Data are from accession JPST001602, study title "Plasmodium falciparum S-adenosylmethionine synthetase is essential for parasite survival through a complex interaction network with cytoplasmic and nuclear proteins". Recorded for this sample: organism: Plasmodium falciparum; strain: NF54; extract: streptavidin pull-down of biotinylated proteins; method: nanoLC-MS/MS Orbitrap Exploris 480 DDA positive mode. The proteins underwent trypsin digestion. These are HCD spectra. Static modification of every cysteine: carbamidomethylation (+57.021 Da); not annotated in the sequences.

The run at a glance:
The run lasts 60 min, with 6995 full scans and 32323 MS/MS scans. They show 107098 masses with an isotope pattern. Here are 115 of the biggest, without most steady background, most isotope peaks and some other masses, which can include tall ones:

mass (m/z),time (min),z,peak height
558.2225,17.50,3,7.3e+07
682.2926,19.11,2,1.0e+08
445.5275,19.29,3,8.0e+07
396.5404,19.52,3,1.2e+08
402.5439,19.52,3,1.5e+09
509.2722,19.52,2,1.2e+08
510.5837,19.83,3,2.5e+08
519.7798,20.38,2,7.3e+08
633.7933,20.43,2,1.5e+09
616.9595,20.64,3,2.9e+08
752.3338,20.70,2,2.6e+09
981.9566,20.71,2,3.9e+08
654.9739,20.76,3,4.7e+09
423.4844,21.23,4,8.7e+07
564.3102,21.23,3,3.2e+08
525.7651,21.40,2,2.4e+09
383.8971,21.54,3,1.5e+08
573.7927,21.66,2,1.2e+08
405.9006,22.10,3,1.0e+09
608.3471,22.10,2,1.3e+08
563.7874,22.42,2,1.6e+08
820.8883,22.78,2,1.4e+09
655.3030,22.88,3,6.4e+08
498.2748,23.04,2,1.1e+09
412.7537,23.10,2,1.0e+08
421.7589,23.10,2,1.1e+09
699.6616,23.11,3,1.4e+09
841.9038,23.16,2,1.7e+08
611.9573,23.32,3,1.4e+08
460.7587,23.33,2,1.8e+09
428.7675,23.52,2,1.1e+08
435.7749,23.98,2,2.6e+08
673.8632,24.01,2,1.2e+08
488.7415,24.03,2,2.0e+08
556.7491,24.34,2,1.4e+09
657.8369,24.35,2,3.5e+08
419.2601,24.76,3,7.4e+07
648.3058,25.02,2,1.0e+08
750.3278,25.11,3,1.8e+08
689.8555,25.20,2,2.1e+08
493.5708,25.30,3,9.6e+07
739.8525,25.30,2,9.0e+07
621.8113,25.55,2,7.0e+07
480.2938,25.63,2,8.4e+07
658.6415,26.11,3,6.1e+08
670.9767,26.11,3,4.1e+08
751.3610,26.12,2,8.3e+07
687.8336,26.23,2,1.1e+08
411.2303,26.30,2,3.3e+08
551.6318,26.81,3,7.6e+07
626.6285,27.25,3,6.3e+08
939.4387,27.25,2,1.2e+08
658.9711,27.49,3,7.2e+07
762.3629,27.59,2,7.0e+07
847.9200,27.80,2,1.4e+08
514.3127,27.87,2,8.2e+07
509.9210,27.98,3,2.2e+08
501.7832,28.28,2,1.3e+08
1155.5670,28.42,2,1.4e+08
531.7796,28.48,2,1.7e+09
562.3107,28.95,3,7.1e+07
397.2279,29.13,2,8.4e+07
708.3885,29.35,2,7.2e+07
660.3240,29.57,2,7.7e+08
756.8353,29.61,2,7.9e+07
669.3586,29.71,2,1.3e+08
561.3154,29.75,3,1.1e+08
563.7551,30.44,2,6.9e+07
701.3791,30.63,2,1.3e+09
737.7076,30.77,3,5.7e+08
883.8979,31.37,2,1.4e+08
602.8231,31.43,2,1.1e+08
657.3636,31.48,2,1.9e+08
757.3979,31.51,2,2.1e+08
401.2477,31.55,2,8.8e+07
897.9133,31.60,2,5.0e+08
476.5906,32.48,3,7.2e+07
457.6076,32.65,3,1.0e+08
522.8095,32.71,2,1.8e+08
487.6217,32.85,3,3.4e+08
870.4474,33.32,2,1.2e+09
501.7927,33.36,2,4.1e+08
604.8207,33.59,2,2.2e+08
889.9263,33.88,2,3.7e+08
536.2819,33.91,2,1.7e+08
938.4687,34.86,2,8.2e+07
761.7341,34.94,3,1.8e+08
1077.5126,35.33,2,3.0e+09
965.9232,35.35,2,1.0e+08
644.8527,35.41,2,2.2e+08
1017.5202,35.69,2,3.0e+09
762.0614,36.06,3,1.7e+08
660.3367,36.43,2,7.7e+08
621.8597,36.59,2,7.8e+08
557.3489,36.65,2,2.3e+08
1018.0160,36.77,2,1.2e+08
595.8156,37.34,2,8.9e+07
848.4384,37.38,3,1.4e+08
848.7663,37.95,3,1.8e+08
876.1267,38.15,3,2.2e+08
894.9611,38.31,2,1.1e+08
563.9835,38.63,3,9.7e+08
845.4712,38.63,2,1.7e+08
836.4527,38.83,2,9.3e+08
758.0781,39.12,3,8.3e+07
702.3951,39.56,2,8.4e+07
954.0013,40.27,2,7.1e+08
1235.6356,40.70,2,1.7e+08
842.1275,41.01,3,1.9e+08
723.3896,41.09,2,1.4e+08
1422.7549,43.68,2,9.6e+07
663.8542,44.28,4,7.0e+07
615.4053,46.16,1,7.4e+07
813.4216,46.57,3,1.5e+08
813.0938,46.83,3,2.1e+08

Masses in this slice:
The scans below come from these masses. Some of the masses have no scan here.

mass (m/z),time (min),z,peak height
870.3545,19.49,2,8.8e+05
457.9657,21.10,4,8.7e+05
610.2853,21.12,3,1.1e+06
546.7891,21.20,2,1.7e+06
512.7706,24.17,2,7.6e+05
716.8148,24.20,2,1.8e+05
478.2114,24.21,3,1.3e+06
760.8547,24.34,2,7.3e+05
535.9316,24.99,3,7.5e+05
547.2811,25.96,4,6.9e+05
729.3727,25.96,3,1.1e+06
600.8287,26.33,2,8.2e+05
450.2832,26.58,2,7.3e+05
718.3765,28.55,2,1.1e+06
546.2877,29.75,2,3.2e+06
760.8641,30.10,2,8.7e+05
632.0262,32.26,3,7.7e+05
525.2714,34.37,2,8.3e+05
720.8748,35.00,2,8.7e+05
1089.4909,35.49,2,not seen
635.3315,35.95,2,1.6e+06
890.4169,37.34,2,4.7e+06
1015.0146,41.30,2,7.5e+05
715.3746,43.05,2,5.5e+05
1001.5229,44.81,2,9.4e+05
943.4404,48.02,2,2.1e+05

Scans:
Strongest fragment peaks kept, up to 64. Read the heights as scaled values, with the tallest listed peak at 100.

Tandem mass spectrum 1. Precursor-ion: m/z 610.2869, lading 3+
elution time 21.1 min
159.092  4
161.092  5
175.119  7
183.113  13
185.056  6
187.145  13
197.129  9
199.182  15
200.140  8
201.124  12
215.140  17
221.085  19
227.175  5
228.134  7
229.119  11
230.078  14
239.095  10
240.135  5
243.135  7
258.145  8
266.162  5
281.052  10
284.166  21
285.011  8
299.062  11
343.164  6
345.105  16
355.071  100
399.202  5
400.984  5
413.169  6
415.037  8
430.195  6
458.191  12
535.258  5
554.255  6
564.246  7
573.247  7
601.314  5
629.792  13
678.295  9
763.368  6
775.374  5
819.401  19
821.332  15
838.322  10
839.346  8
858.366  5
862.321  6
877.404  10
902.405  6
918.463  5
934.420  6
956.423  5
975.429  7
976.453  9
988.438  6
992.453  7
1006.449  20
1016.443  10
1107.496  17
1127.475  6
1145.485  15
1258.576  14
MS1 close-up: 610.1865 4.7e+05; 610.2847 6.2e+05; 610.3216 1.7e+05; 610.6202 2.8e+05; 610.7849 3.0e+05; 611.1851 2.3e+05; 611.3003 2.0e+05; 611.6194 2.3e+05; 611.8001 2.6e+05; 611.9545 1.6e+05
Hits:
  IDDNIIENDEMKDHK | secure
Labelled peaks: 1145.49 = y9+, 1258.58 = y10+, 629.79 = y10++, 458.19 = b4+, 201.12 = a2+, 229.12 = b2+, 1016.44 = y8+, 573.25 = y9++, 564.25 = y9-H2O++, 1127.48 = y9-H2O+, 430.20 = a4+, 554.26 = b5-NH3+, 902.41 = y7+, 399.20 = y3+, 266.16 = y2-H2O+, 858.37 = y14++

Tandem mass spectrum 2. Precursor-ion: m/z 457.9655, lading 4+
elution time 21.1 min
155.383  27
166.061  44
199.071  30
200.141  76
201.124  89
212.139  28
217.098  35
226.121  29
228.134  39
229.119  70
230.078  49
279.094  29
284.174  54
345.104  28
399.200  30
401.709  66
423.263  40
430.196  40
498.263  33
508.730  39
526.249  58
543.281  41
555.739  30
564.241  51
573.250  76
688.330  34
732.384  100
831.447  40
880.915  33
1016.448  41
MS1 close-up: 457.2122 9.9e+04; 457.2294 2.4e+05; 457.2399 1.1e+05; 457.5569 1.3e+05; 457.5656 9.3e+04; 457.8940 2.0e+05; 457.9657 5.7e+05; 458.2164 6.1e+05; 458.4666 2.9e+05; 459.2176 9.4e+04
Same neutral mass as scan 1, in a different charge state and at about the same time. Recurring here: scan 1's b2+, y3+, y8+ and y9++.
Hits:
  IDDNIIENDEMKDHK | probable
Labelled peaks: 201.12 = a2+, 573.25 = y9++, 229.12 = b2+, 284.17 = y2+, 564.24 = y9-H2O++, 1016.45 = y8+, 508.73 = y8++, 399.20 = y3+, 345.10 = int. DDN

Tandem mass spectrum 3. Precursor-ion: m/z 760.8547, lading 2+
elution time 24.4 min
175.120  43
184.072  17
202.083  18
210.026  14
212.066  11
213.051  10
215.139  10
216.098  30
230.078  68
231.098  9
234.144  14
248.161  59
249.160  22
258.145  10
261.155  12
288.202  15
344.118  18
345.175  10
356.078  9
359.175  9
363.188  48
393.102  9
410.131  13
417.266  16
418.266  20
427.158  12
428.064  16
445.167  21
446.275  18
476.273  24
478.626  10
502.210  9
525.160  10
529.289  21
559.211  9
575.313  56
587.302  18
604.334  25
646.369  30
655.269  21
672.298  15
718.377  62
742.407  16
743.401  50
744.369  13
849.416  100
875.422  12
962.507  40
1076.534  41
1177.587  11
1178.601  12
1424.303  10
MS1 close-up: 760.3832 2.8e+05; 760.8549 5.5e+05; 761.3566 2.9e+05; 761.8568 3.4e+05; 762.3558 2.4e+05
Hits:
  NDNTNIMNQIDTK | secure
Labelled peaks: 849.42 = y7+, 230.08 = b2+, 718.38 = y6+, 248.16 = y2+, 363.19 = y3+, 1076.53 = y9+, 962.51 = y8+, 216.10 = int. NT, 604.33 = y5+, 476.27 = y4+, 655.27 = b6-NH3+, 445.17 = b4+, 202.08 = a2+, 344.12 = b3+, 587.30 = y5-NH3+, 672.30 = b6+, 427.16 = b4-H2O+, 1178.60 = y10+ 13C, 1177.59 = y10+, 212.07 = b2-H2O+, 213.05 = b2-NH3+, 345.18 = y3-H2O+, 359.18 = int. NIM, 559.21 = b5+

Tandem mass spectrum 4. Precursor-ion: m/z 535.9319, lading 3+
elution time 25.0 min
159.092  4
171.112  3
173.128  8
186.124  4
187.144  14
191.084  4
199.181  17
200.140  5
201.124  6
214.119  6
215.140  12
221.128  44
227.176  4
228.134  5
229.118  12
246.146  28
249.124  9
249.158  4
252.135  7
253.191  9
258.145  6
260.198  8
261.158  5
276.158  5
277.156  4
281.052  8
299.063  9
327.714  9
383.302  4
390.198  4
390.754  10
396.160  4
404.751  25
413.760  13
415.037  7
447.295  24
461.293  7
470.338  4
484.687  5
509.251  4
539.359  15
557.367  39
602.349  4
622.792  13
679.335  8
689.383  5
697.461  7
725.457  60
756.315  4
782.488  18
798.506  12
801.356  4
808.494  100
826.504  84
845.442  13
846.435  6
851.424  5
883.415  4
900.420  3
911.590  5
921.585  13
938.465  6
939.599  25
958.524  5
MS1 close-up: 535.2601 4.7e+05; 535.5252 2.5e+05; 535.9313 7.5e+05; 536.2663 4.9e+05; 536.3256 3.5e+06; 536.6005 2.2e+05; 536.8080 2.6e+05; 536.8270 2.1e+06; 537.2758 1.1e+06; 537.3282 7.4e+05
Hits:
  TFLSDESHSLVNEK | probable
Labelled peaks: 221.13 = a2+, 622.79 = y11++, 249.12 = b2+, 679.34 = y12++, 258.15 = y2-H2O+, 689.38 = y6+, 276.16 = y2+, 390.20 = y3+, 602.35 = y5+

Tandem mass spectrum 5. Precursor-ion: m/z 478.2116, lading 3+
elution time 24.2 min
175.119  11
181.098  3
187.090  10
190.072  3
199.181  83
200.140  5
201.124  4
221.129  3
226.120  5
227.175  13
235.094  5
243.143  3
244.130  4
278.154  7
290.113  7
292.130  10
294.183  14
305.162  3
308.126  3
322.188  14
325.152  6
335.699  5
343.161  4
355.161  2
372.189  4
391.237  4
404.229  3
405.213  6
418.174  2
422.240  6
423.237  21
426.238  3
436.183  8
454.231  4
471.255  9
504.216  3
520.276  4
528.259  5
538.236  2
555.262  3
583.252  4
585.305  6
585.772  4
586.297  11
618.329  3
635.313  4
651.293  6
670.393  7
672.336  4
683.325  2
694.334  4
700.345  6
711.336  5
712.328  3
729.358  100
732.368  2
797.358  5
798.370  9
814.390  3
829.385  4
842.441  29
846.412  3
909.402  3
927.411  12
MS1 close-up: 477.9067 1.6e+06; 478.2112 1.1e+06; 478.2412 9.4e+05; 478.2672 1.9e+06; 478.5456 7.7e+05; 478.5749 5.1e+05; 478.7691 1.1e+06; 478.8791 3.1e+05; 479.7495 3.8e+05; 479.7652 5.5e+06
Hits:
  MMDKEYDELMK | probable
Labelled peaks: 927.41 = y7+, 798.37 = y6+, 278.15 = y2+, 651.29 = y10++, 235.09 = a2+, 528.26 = y8++, 520.28 = y4+, 391.24 = y3+, 635.31 = y5+, 585.77 = y9++, 909.40 = y7-H2O+
Another precursor seems to contribute: IIGSYQFK, charge 2, m/z 478.27; its peaks: 227.18 = b2+, 294.18 = y2+, 422.24 = y3+, 585.31 = y4+, 672.34 = y5+, 729.36 = y6+, 842.44 = y7+

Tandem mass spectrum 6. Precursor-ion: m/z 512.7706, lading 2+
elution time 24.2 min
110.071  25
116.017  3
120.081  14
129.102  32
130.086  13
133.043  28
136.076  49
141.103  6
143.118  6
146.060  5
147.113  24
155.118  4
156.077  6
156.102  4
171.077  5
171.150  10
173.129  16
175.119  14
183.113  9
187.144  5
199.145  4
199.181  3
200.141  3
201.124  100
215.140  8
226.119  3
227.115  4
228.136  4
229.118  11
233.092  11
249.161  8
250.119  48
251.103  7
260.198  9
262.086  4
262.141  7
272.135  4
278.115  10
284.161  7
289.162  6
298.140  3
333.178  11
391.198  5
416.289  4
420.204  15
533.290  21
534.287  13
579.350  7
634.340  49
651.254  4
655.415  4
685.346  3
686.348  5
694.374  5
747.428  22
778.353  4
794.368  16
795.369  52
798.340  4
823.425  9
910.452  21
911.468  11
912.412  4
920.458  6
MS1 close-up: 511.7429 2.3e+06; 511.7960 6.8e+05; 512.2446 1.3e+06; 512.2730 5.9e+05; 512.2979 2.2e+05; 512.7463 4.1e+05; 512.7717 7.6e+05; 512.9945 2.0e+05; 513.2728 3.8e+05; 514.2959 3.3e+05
Hits:
  NYITSIADK | secure
Labelled peaks: 136.08 = immonium Y, 634.34 = y6+, 250.12 = a2+, 129.10 = y1-H2O+, 147.11 = y1+, 747.43 = y7+, 533.29 = y5+, 130.09 = y1-NH3+, 333.18 = y3+, 278.12 = b2+, 262.14 = y2+, 391.20 = b3+

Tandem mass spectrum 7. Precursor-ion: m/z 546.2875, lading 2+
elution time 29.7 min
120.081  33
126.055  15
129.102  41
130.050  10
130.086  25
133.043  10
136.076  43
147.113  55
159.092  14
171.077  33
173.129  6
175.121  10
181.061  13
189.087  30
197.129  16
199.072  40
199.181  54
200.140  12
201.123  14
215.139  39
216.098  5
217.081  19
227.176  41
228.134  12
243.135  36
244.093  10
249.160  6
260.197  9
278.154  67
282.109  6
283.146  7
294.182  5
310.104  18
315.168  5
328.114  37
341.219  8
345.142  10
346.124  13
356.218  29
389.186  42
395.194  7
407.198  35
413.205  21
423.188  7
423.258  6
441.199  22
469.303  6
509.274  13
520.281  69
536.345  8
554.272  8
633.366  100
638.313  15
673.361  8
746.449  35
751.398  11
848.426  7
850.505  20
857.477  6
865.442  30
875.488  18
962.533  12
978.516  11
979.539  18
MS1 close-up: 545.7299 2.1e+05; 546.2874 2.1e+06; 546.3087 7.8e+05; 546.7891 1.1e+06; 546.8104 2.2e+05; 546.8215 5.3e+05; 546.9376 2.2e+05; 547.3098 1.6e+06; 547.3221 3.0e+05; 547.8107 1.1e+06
Hits:
  ESEILLEMK | secure
Labelled peaks: 633.37 = y5+, 520.28 = y4+, 278.15 = y2+, 147.11 = y1+, 199.18 = int. IL-CO, 389.19 = y3-H2O+, 227.18 = int. IL, 129.10 = y1-H2O+, 199.07 = b2-H2O+, 215.14 = int. EI-CO, 328.11 = b3-H2O+, 243.14 = int. EI, 746.45 = y6+, 407.20 = y3+, 189.09 = a2+, 356.22 = int. EIL, 130.09 = y1-NH3+, 441.20 = b4-H2O+, 217.08 = b2+, 875.49 = y7+, 346.12 = b3+, 962.53 = y8+, 857.48 = y7-H2O+, 469.30 = int. EILL

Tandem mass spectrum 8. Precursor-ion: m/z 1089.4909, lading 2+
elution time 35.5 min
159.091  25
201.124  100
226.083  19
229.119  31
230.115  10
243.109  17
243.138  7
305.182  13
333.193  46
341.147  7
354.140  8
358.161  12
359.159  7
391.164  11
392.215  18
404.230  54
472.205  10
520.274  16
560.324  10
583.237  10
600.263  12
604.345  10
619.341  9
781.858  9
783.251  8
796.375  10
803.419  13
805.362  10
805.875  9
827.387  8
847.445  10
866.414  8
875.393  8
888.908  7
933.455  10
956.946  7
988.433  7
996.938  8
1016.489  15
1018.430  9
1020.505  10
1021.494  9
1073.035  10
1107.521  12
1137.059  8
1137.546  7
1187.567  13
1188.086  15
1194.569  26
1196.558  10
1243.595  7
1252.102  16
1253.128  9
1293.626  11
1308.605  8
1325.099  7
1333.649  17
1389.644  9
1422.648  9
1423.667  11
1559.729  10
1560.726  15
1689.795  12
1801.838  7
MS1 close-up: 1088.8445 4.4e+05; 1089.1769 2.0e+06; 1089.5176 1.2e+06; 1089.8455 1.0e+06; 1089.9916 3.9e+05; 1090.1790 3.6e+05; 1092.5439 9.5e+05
Hits: no reliable match

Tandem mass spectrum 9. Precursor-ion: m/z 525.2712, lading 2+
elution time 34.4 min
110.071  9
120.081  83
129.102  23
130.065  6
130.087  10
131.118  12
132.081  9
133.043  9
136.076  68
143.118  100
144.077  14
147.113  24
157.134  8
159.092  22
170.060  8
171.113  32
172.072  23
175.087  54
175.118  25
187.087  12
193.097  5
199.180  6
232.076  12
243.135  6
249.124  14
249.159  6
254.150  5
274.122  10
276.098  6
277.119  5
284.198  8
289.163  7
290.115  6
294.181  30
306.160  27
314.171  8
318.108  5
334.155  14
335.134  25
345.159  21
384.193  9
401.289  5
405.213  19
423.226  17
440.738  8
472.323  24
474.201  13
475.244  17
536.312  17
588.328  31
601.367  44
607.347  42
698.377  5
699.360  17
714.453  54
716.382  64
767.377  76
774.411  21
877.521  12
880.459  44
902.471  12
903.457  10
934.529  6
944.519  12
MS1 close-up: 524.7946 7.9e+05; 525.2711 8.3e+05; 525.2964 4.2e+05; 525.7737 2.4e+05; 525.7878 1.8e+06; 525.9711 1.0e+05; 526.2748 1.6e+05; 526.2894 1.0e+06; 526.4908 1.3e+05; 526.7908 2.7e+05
Hits:
  FWQLWNR | secure
Labelled peaks: 120.08 = immonium F, 716.38 = y5+, 588.33 = y4+, 306.16 = a2+, 175.12 = y1+, 159.09 = immonium W, 699.36 = y5-NH3+, 475.24 = y3+, 334.16 = b2+, 902.47 = y6+, 289.16 = y2+
Another precursor seems to contribute: NGYLEALLR, charge 2, m/z 524.79; its peaks: 172.07 = b2+, 335.13 = b3+, 401.29 = y3+, 472.32 = y4+, 601.37 = y5+, 714.45 = y6+, 877.52 = y7+

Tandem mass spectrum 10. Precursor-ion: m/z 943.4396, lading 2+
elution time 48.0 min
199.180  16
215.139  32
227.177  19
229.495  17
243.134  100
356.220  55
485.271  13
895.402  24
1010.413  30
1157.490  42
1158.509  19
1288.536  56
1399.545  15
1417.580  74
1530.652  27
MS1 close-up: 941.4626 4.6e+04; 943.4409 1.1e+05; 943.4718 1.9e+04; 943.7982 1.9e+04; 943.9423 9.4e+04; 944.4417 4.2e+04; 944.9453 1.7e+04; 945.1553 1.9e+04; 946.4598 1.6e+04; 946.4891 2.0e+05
Hits:
  IELIEMFDEFEEWR | secure
Labelled peaks: 243.13 = b2+, 1417.58 = y10+, 1288.54 = y9+, 356.22 = b3+, 1157.49 = y8+, 215.14 = a2+, 1010.41 = y7+, 1530.65 = y11+, 895.40 = y6+, 227.18 = int. LI, 199.18 = int. LI-CO, 1399.55 = y10-H2O+

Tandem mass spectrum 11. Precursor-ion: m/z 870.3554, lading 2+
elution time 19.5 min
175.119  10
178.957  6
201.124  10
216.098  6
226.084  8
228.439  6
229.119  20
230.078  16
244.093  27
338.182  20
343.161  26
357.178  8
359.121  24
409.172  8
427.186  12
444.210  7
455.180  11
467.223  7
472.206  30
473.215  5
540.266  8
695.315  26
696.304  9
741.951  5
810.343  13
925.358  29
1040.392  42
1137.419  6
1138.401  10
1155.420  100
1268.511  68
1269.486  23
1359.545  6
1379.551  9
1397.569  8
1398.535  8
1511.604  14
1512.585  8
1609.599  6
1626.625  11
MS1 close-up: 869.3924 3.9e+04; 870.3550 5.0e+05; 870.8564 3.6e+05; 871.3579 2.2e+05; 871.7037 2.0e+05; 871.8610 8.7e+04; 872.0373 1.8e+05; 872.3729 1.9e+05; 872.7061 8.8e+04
Hits:
  IDNELDDDDNNEYR | secure
Labelled peaks: 1155.42 = y9+, 1268.51 = y10+, 1040.39 = y8+, 472.21 = b4+, 925.36 = y7+, 244.09 = int. NE, 343.16 = b3+, 695.32 = y5+, 359.12 = int. DNE, 229.12 = b2+, 338.18 = y2+, 230.08 = int. DN, 1511.60 = y12+, 810.34 = y6+, 1626.63 = y13+, 455.18 = b4-NH3+, 175.12 = y1+, 201.12 = a2+, 1138.40 = y9-NH3+, 1379.55 = y11-H2O+, 226.08 = int. NE-H2O, 1397.57 = y11+, 357.18 = int. NEL, 444.21 = a4+, 467.22 = y3+, 1137.42 = y9-H2O+, 1609.60 = y13-NH3+, 216.10 = int. NE-CO

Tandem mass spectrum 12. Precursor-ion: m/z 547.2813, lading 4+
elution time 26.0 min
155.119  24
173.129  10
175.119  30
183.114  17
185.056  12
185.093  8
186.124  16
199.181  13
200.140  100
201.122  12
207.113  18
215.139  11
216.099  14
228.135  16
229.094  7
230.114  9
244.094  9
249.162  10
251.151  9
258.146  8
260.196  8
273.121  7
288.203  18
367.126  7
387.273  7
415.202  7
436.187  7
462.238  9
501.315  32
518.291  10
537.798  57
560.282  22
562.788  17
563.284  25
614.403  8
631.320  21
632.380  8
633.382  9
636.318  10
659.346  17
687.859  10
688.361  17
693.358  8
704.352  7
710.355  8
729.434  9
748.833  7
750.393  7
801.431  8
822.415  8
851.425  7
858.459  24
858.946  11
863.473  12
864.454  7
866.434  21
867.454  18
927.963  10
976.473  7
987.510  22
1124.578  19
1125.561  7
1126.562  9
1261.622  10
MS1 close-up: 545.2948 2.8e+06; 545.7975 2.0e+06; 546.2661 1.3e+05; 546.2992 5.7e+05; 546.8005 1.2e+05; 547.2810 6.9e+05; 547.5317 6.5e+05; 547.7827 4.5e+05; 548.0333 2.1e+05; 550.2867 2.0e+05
Hits:
  NINENNIIHHEEDINVIR | secure
Labelled peaks: 200.14 = a2+, 501.32 = y4+, 175.12 = y1+, 858.46 = y7+, 987.51 = y8+, 631.32 = y10++, 1124.58 = y9+, 288.20 = y2+, 688.36 = y11++ 13C, 562.79 = y9++, 228.14 = b2+, 687.86 = y11++, 1261.62 = y10+, 729.43 = y6+, 801.43 = y13++, 614.40 = y5+, 387.27 = y3+

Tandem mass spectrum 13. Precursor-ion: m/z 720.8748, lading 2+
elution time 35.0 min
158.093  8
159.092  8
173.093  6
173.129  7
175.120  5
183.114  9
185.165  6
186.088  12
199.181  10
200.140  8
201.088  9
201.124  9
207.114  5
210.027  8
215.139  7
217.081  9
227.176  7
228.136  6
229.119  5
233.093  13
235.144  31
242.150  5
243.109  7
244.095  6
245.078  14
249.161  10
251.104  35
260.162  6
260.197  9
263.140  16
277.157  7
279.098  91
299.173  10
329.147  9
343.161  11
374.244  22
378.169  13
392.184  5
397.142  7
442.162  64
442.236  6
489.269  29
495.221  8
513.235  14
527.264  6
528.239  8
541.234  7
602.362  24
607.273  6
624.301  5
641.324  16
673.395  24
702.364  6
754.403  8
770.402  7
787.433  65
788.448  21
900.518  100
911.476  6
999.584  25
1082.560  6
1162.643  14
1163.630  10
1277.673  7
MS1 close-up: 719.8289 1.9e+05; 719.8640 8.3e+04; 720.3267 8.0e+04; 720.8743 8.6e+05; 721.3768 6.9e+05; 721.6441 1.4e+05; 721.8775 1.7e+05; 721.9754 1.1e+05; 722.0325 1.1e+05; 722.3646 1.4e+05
Hits:
  YDYVINALDNIK | secure
Labelled peaks: 900.52 = y8+, 279.10 = b2+, 787.43 = y7+, 442.16 = b3+, 251.10 = a2+, 235.14 = int. YV-CO, 489.27 = y4+, 999.58 = y9+, 673.40 = y6+, 602.36 = y5+, 374.24 = y3+, 263.14 = int. YV, 1162.64 = y10+, 513.24 = a4+, 378.17 = int. DYV, 186.09 = int. NA, 343.16 = int. LDN, 299.17 = int. INA, 260.20 = y2+, 201.12 = int. LD-CO, 200.14 = int. IN-CO, 158.09 = int. NA-CO, 541.23 = b4+, 770.40 = y7-NH3+, 1277.67 = y11+, 228.14 = int. IN, 229.12 = int. LD

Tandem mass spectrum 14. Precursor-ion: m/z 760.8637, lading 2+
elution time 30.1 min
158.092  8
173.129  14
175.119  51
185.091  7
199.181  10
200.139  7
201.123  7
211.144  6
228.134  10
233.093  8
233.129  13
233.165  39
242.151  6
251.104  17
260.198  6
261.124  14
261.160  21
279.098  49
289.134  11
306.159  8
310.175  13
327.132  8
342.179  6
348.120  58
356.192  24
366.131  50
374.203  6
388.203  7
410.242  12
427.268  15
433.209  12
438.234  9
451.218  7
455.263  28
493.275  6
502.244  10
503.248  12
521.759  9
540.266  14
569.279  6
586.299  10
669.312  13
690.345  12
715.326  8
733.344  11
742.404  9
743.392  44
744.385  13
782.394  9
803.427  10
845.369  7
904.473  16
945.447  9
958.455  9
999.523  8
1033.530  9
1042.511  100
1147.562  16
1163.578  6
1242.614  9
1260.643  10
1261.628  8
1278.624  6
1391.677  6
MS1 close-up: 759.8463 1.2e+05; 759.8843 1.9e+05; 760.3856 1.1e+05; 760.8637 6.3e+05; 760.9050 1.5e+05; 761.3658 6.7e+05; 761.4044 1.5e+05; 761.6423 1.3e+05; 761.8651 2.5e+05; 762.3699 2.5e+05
Hits:
  YDSIPYIETEYK | secure
Labelled peaks: 1042.51 = y8+, 348.12 = b3-H2O+, 366.13 = b3+, 279.10 = b2+, 251.10 = a2+, 540.27 = y4+, 310.18 = y2+, 669.31 = y5+, 503.25 = int. PYIE, 733.34 = int. PYIETE, 1242.61 = y10+, 521.76 = y8++, 945.45 = y7+, 782.39 = y6+
Another precursor seems to contribute: FIINETIDNSNIK, charge 2, m/z 760.91; its peaks: 260.20 = y2+, 261.16 = b2+, 690.35 = y6+, 803.43 = y7+, 904.47 = y8+, 1147.56 = b10+, 1260.64 = y11+

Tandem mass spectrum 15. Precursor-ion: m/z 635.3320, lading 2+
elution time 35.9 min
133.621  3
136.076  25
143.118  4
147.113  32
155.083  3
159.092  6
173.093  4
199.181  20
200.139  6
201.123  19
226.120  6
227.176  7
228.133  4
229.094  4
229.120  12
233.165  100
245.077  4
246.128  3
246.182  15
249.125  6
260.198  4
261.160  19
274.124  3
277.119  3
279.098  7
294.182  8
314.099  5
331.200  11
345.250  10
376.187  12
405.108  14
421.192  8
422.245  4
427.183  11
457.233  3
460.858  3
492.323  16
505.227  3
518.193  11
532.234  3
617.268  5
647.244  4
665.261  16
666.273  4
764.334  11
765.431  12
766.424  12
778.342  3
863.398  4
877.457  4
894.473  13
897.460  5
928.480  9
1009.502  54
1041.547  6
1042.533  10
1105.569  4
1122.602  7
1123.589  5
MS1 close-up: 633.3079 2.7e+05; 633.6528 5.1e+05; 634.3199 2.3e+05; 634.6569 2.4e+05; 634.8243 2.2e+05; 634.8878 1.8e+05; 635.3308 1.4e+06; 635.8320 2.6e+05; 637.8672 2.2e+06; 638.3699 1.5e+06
Hits:
  FLDECIFVVK | secure
Labelled peaks: 233.17 = a2+, 1009.50 = y8+, 147.11 = y1+, 201.12 = int. LD-CO, 261.16 = b2+, 665.26 = b5+, 492.32 = y4+, 246.18 = y2+, 405.11 = int. DEC, 894.47 = y7+, 765.43 = y6+, 376.19 = b3+, 229.12 = int. LD, 518.19 = int. LDEC, 345.25 = y3+, 421.19 = int. CIF, 1122.60 = y9+, 647.24 = b5-H2O+, 877.46 = y7-NH3+, 1105.57 = y9-NH3+, 245.08 = int. DE, 778.34 = b6+, 246.13 = int. CI-CO, 274.12 = int. CI, 505.23 = b4+

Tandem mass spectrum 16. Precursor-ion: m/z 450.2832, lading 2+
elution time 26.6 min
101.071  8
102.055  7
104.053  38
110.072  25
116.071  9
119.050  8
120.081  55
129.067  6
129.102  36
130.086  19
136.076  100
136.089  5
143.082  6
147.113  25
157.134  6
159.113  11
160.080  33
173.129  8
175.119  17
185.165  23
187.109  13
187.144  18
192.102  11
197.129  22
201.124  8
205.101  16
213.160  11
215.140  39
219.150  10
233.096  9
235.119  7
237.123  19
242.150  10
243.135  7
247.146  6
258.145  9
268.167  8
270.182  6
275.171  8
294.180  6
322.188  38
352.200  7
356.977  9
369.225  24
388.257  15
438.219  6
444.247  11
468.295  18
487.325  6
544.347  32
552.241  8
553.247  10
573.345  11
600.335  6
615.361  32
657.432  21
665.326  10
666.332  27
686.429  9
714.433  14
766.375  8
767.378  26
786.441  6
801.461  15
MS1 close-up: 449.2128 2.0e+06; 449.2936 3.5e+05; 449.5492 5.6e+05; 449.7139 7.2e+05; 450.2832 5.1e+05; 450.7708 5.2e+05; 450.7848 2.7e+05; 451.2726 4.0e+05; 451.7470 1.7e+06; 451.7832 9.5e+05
Hits:
  EIIGVLQK | secure
Labelled peaks: 215.14 = a2+, 129.10 = y1-H2O+, 544.35 = y5+, 147.11 = y1+, 657.43 = y6+, 130.09 = y1-NH3+, 388.26 = y3+, 258.15 = y2-NH3+, 101.07 = immonium Q, 275.17 = y2+, 243.14 = b2+, 102.06 = a1+, 487.33 = y4+
Another precursor seems to contribute: VSVFVPPR, charge 2, m/z 450.77; its peaks: 175.12 = y1+, 187.11 = b2+, 369.23 = y3+, 468.30 = y4+, 615.36 = y5+, 714.43 = y6+, 801.46 = y7+

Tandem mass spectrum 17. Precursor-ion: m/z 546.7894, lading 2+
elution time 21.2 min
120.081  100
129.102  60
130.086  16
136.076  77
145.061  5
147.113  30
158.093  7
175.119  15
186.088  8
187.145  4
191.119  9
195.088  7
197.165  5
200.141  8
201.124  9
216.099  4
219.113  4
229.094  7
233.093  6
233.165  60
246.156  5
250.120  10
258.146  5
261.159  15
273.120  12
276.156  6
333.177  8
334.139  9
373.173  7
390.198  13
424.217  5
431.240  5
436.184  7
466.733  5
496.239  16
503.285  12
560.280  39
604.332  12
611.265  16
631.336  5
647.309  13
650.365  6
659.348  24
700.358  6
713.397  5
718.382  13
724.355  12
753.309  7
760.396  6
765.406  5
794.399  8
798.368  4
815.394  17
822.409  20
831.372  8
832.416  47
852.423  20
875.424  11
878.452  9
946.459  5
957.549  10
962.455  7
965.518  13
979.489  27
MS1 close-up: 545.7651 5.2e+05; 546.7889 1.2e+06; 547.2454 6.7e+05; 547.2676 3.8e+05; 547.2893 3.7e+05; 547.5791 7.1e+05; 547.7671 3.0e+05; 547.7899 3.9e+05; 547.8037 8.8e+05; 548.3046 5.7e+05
Hits:
  IFNNTLNEK | secure
Labelled peaks: 120.08 = immonium F, 129.10 = y1-H2O+, 233.17 = a2+, 832.42 = y7+, 147.11 = y1+, 979.49 = y8+, 815.39 = y7-NH3+, 130.09 = y1-NH3+, 261.16 = b2+, 390.20 = y3+, 718.38 = y6+, 604.33 = y5+, 503.29 = y4+, 962.46 = y8-NH3+, 229.09 = int. NN, 373.17 = y3-NH3+, 700.36 = y6-H2O+, 276.16 = y2+, 946.46 = b8+, 258.15 = y2-H2O+, 216.10 = int. NT
Another precursor seems to contribute: NLHCNNYLDYGEK, charge 3, m/z 547.25; its peaks: 333.18 = y3+, 496.24 = y4+, 611.27 = y5+, 724.36 = y6+, 753.31 = b6+

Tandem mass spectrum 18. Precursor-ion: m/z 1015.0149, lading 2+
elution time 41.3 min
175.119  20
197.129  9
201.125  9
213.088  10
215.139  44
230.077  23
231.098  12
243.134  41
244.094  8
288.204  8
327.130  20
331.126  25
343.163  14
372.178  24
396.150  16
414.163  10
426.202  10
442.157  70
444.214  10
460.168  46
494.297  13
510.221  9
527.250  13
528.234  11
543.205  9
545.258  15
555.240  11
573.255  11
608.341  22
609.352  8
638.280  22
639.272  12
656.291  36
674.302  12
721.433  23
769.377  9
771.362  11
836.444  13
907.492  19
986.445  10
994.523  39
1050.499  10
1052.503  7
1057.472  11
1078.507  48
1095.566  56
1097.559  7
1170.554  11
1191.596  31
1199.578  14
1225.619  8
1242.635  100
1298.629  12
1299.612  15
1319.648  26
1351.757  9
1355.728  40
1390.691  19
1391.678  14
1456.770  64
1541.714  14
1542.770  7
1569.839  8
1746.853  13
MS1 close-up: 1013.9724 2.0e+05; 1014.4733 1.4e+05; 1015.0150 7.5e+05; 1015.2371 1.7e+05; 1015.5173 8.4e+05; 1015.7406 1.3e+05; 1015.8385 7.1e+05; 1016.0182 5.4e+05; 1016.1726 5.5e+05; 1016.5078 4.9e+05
Hits:
  ETNDITIFTSADINSFIK | secure
Labelled peaks: 1242.64 = y11+, 442.16 = b4-H2O+, 1456.77 = y13+, 1095.57 = y10+, 460.17 = b4+, 215.14 = int. IT, 1355.73 = y12+, 994.52 = y9+, 656.29 = b6-H2O+, 331.13 = int. TND, 230.08 = int. ND, 721.43 = y6+, 608.34 = y5+, 327.13 = b3-H2O+, 907.49 = y8+, 545.26 = a5+, 343.16 = int. NDI, 836.44 = y7+, 494.30 = y4+, 231.10 = b2+, 674.30 = b6+, 555.24 = b5-H2O+, 573.26 = b5+, 213.09 = b2-H2O+, 197.13 = int. IT-H2O, 769.38 = b7-H2O+, 1569.84 = y14+, 1225.62 = y11-NH3+

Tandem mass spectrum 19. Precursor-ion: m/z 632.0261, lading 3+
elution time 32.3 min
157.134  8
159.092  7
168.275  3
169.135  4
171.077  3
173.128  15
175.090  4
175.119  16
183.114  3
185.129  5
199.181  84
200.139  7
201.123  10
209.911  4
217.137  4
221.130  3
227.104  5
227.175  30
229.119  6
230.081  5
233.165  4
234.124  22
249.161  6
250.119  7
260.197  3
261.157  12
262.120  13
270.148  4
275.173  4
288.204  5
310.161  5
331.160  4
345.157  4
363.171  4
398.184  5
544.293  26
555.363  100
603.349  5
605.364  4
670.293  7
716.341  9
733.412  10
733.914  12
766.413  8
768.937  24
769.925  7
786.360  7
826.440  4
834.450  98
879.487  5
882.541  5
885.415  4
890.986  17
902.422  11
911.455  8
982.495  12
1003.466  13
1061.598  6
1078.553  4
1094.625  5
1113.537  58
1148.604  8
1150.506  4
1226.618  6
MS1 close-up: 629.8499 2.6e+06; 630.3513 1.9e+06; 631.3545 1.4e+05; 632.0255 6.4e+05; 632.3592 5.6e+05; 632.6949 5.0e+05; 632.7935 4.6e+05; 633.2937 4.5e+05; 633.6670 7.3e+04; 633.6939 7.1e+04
Hits:
  IIMATNRPDVLDPALVR | secure
Labelled peaks: 555.36 = y5+, 834.45 = y15++, 199.18 = a2+, 227.18 = b2+, 768.94 = y14++, 890.99 = y16++, 175.12 = y1+, 733.91 = y13++ 13C, 201.12 = int. LD-CO, 733.41 = y13++, 157.13 = int. AL-CO, 229.12 = int. LD, 1094.63 = y10+, 879.49 = b8-H2O+, 185.13 = int. AL, 882.54 = y8+

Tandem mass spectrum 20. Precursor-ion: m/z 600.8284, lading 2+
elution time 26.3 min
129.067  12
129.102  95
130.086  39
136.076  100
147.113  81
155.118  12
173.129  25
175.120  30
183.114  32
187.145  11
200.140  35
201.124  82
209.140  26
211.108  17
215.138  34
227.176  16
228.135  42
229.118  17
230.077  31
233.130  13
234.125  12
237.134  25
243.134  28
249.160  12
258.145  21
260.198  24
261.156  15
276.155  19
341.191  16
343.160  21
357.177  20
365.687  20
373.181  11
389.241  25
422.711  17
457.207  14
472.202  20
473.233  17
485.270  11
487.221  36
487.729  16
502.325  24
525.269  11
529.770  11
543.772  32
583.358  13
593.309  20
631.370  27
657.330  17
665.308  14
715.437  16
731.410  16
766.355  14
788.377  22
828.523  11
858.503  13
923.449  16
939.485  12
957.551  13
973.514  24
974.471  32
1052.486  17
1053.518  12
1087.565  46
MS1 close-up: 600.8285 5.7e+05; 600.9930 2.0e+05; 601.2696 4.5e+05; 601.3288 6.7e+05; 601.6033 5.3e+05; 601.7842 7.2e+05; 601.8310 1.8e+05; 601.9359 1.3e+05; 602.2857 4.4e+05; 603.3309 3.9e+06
Hits:
  INDNIEIIEK | secure
Labelled peaks: 129.10 = y1-H2O+, 147.11 = y1+, 1087.57 = y9+, 228.14 = b2+, 130.09 = y1-NH3+, 200.14 = a2+, 631.37 = y5+, 389.24 = y3+, 502.33 = y4+, 973.51 = y8+, 343.16 = b3+, 258.15 = y2-H2O+, 472.20 = int. DNIE, 357.18 = int. NIE, 276.16 = y2+, 211.11 = b2-NH3+, 457.21 = b4+, 858.50 = y7+

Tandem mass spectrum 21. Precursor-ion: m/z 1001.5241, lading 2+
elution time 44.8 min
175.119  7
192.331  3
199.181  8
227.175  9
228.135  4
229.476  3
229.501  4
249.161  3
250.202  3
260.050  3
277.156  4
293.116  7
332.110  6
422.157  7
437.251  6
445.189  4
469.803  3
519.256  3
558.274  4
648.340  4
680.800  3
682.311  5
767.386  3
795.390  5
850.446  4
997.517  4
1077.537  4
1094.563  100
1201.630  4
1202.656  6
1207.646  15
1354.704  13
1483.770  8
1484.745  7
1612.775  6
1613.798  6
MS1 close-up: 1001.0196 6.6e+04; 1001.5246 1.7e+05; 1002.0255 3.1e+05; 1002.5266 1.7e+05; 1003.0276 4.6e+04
Hits:
  ILYEEFLPFGNIEYVR | secure
Labelled peaks: 1094.56 = y9+, 1207.65 = y10+, 1354.70 = y11+, 227.18 = b2+, 1483.77 = y12+, 199.18 = a2+, 422.16 = int. YEE, 175.12 = y1+, 293.12 = int. YE, 437.25 = y3+, 1612.78 = y13+, 795.39 = b6+, 1077.54 = y9-NH3+, 277.16 = int. LY, 997.52 = y8+, 228.14 = int. NI, 850.45 = y7+, 249.16 = int. LY-CO

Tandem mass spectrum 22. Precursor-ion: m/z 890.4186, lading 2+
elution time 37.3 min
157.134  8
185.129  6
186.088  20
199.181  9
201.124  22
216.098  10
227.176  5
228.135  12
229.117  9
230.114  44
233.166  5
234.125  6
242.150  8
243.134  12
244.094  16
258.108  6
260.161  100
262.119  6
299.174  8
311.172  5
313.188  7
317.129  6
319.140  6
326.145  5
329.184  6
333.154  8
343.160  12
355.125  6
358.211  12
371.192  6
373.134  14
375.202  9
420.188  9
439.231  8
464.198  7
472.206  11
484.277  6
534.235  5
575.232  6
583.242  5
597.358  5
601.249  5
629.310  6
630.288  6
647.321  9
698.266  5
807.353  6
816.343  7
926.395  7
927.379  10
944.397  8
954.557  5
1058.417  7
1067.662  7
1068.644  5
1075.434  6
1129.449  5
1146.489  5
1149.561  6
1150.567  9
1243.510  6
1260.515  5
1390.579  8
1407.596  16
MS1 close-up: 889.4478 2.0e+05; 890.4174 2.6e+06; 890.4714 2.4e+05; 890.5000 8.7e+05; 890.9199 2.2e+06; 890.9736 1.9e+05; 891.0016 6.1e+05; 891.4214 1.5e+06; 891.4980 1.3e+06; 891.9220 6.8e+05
Hits:
  DLNEENTQMANFILQ | secure
Labelled peaks: 260.16 = y2+, 230.11 = int. TQ, 201.12 = a2+, 186.09 = int. AN, 1407.60 = b12+, 244.09 = int. NE, 373.13 = int. NEE, 228.14 = int. LN, 343.16 = b3+, 243.13 = y2-NH3+, 472.21 = b4+, 927.38 = b8-NH3+, 216.10 = int. NT, 229.12 = b2+, 199.18 = int. IL-CO, 375.20 = int. NFI, 944.40 = b8+, 333.15 = int. ANF, 1390.58 = b12-NH3+, 242.15 = y2-H2O+, 816.34 = b7+, 1058.42 = b9-NH3+, 464.20 = int. MANF, 926.40 = b8-H2O+, 1075.43 = b9+, 262.12 = int. NF, 355.13 = int. NEE-H2O, 1243.51 = b11-NH3+, 317.13 = int. MAN, 234.13 = int. NF-CO, 1146.49 = b10+, 698.27 = b6-NH3+, 227.18 = int. IL, 601.25 = b5+, 1129.45 = b10-NH3+, 1260.52 = b11+, 583.24 = b5-H2O+

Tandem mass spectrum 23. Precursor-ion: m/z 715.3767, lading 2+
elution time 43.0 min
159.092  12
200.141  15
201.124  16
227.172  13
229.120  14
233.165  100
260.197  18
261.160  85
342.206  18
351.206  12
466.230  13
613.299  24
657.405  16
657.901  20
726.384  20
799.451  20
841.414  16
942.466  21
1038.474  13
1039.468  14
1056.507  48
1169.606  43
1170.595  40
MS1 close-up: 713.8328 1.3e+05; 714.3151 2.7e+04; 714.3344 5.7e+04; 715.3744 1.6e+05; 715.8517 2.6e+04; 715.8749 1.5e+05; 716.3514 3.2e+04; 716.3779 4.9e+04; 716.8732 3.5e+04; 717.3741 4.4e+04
Hits:
  LFLNTDIFDGFK | secure
Labelled peaks: 233.17 = a2+, 261.16 = b2+, 1056.51 = y9+, 1169.61 = y10+, 613.30 = y5+, 942.47 = y8+, 799.45 = b7-H2O+, 726.38 = y6+, 841.41 = y7+, 201.12 = int. DI-CO, 1039.47 = y9-NH3+, 229.12 = int. DI, 1038.47 = y9-H2O+, 466.23 = y4+, 351.21 = y3+

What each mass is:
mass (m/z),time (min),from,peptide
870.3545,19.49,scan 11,IDNELDDDDNNEYR
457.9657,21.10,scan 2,IDDNIIENDEMKDHK
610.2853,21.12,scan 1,IDDNIIENDEMKDHK
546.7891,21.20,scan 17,IFNNTLNEK
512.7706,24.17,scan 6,NYITSIADK
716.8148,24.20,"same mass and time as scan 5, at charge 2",MMDKEYDELMK
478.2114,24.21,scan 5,MMDKEYDELMK
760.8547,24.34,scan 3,NDNTNIMNQIDTK
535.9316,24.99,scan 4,TFLSDESHSLVNEK
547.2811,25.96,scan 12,NINENNIIHHEEDINVIR
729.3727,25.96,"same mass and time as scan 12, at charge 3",NINENNIIHHEEDINVIR
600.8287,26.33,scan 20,INDNIEIIEK
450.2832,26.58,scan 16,EIIGVLQK
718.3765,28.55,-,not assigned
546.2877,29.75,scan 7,ESEILLEMK
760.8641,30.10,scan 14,YDSIPYIETEYK
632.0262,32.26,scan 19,IIMATNRPDVLDPALVR
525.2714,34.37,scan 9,FWQLWNR
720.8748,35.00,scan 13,YDYVINALDNIK
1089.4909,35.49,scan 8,not assigned
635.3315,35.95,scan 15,FLDECIFVVK
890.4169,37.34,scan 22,DLNEENTQMANFILQ
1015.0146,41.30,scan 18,ETNDITIFTSADINSFIK
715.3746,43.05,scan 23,LFLNTDIFDGFK
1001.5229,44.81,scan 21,ILYEEFLPFGNIEYVR
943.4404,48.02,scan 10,IELIEMFDEFEEWR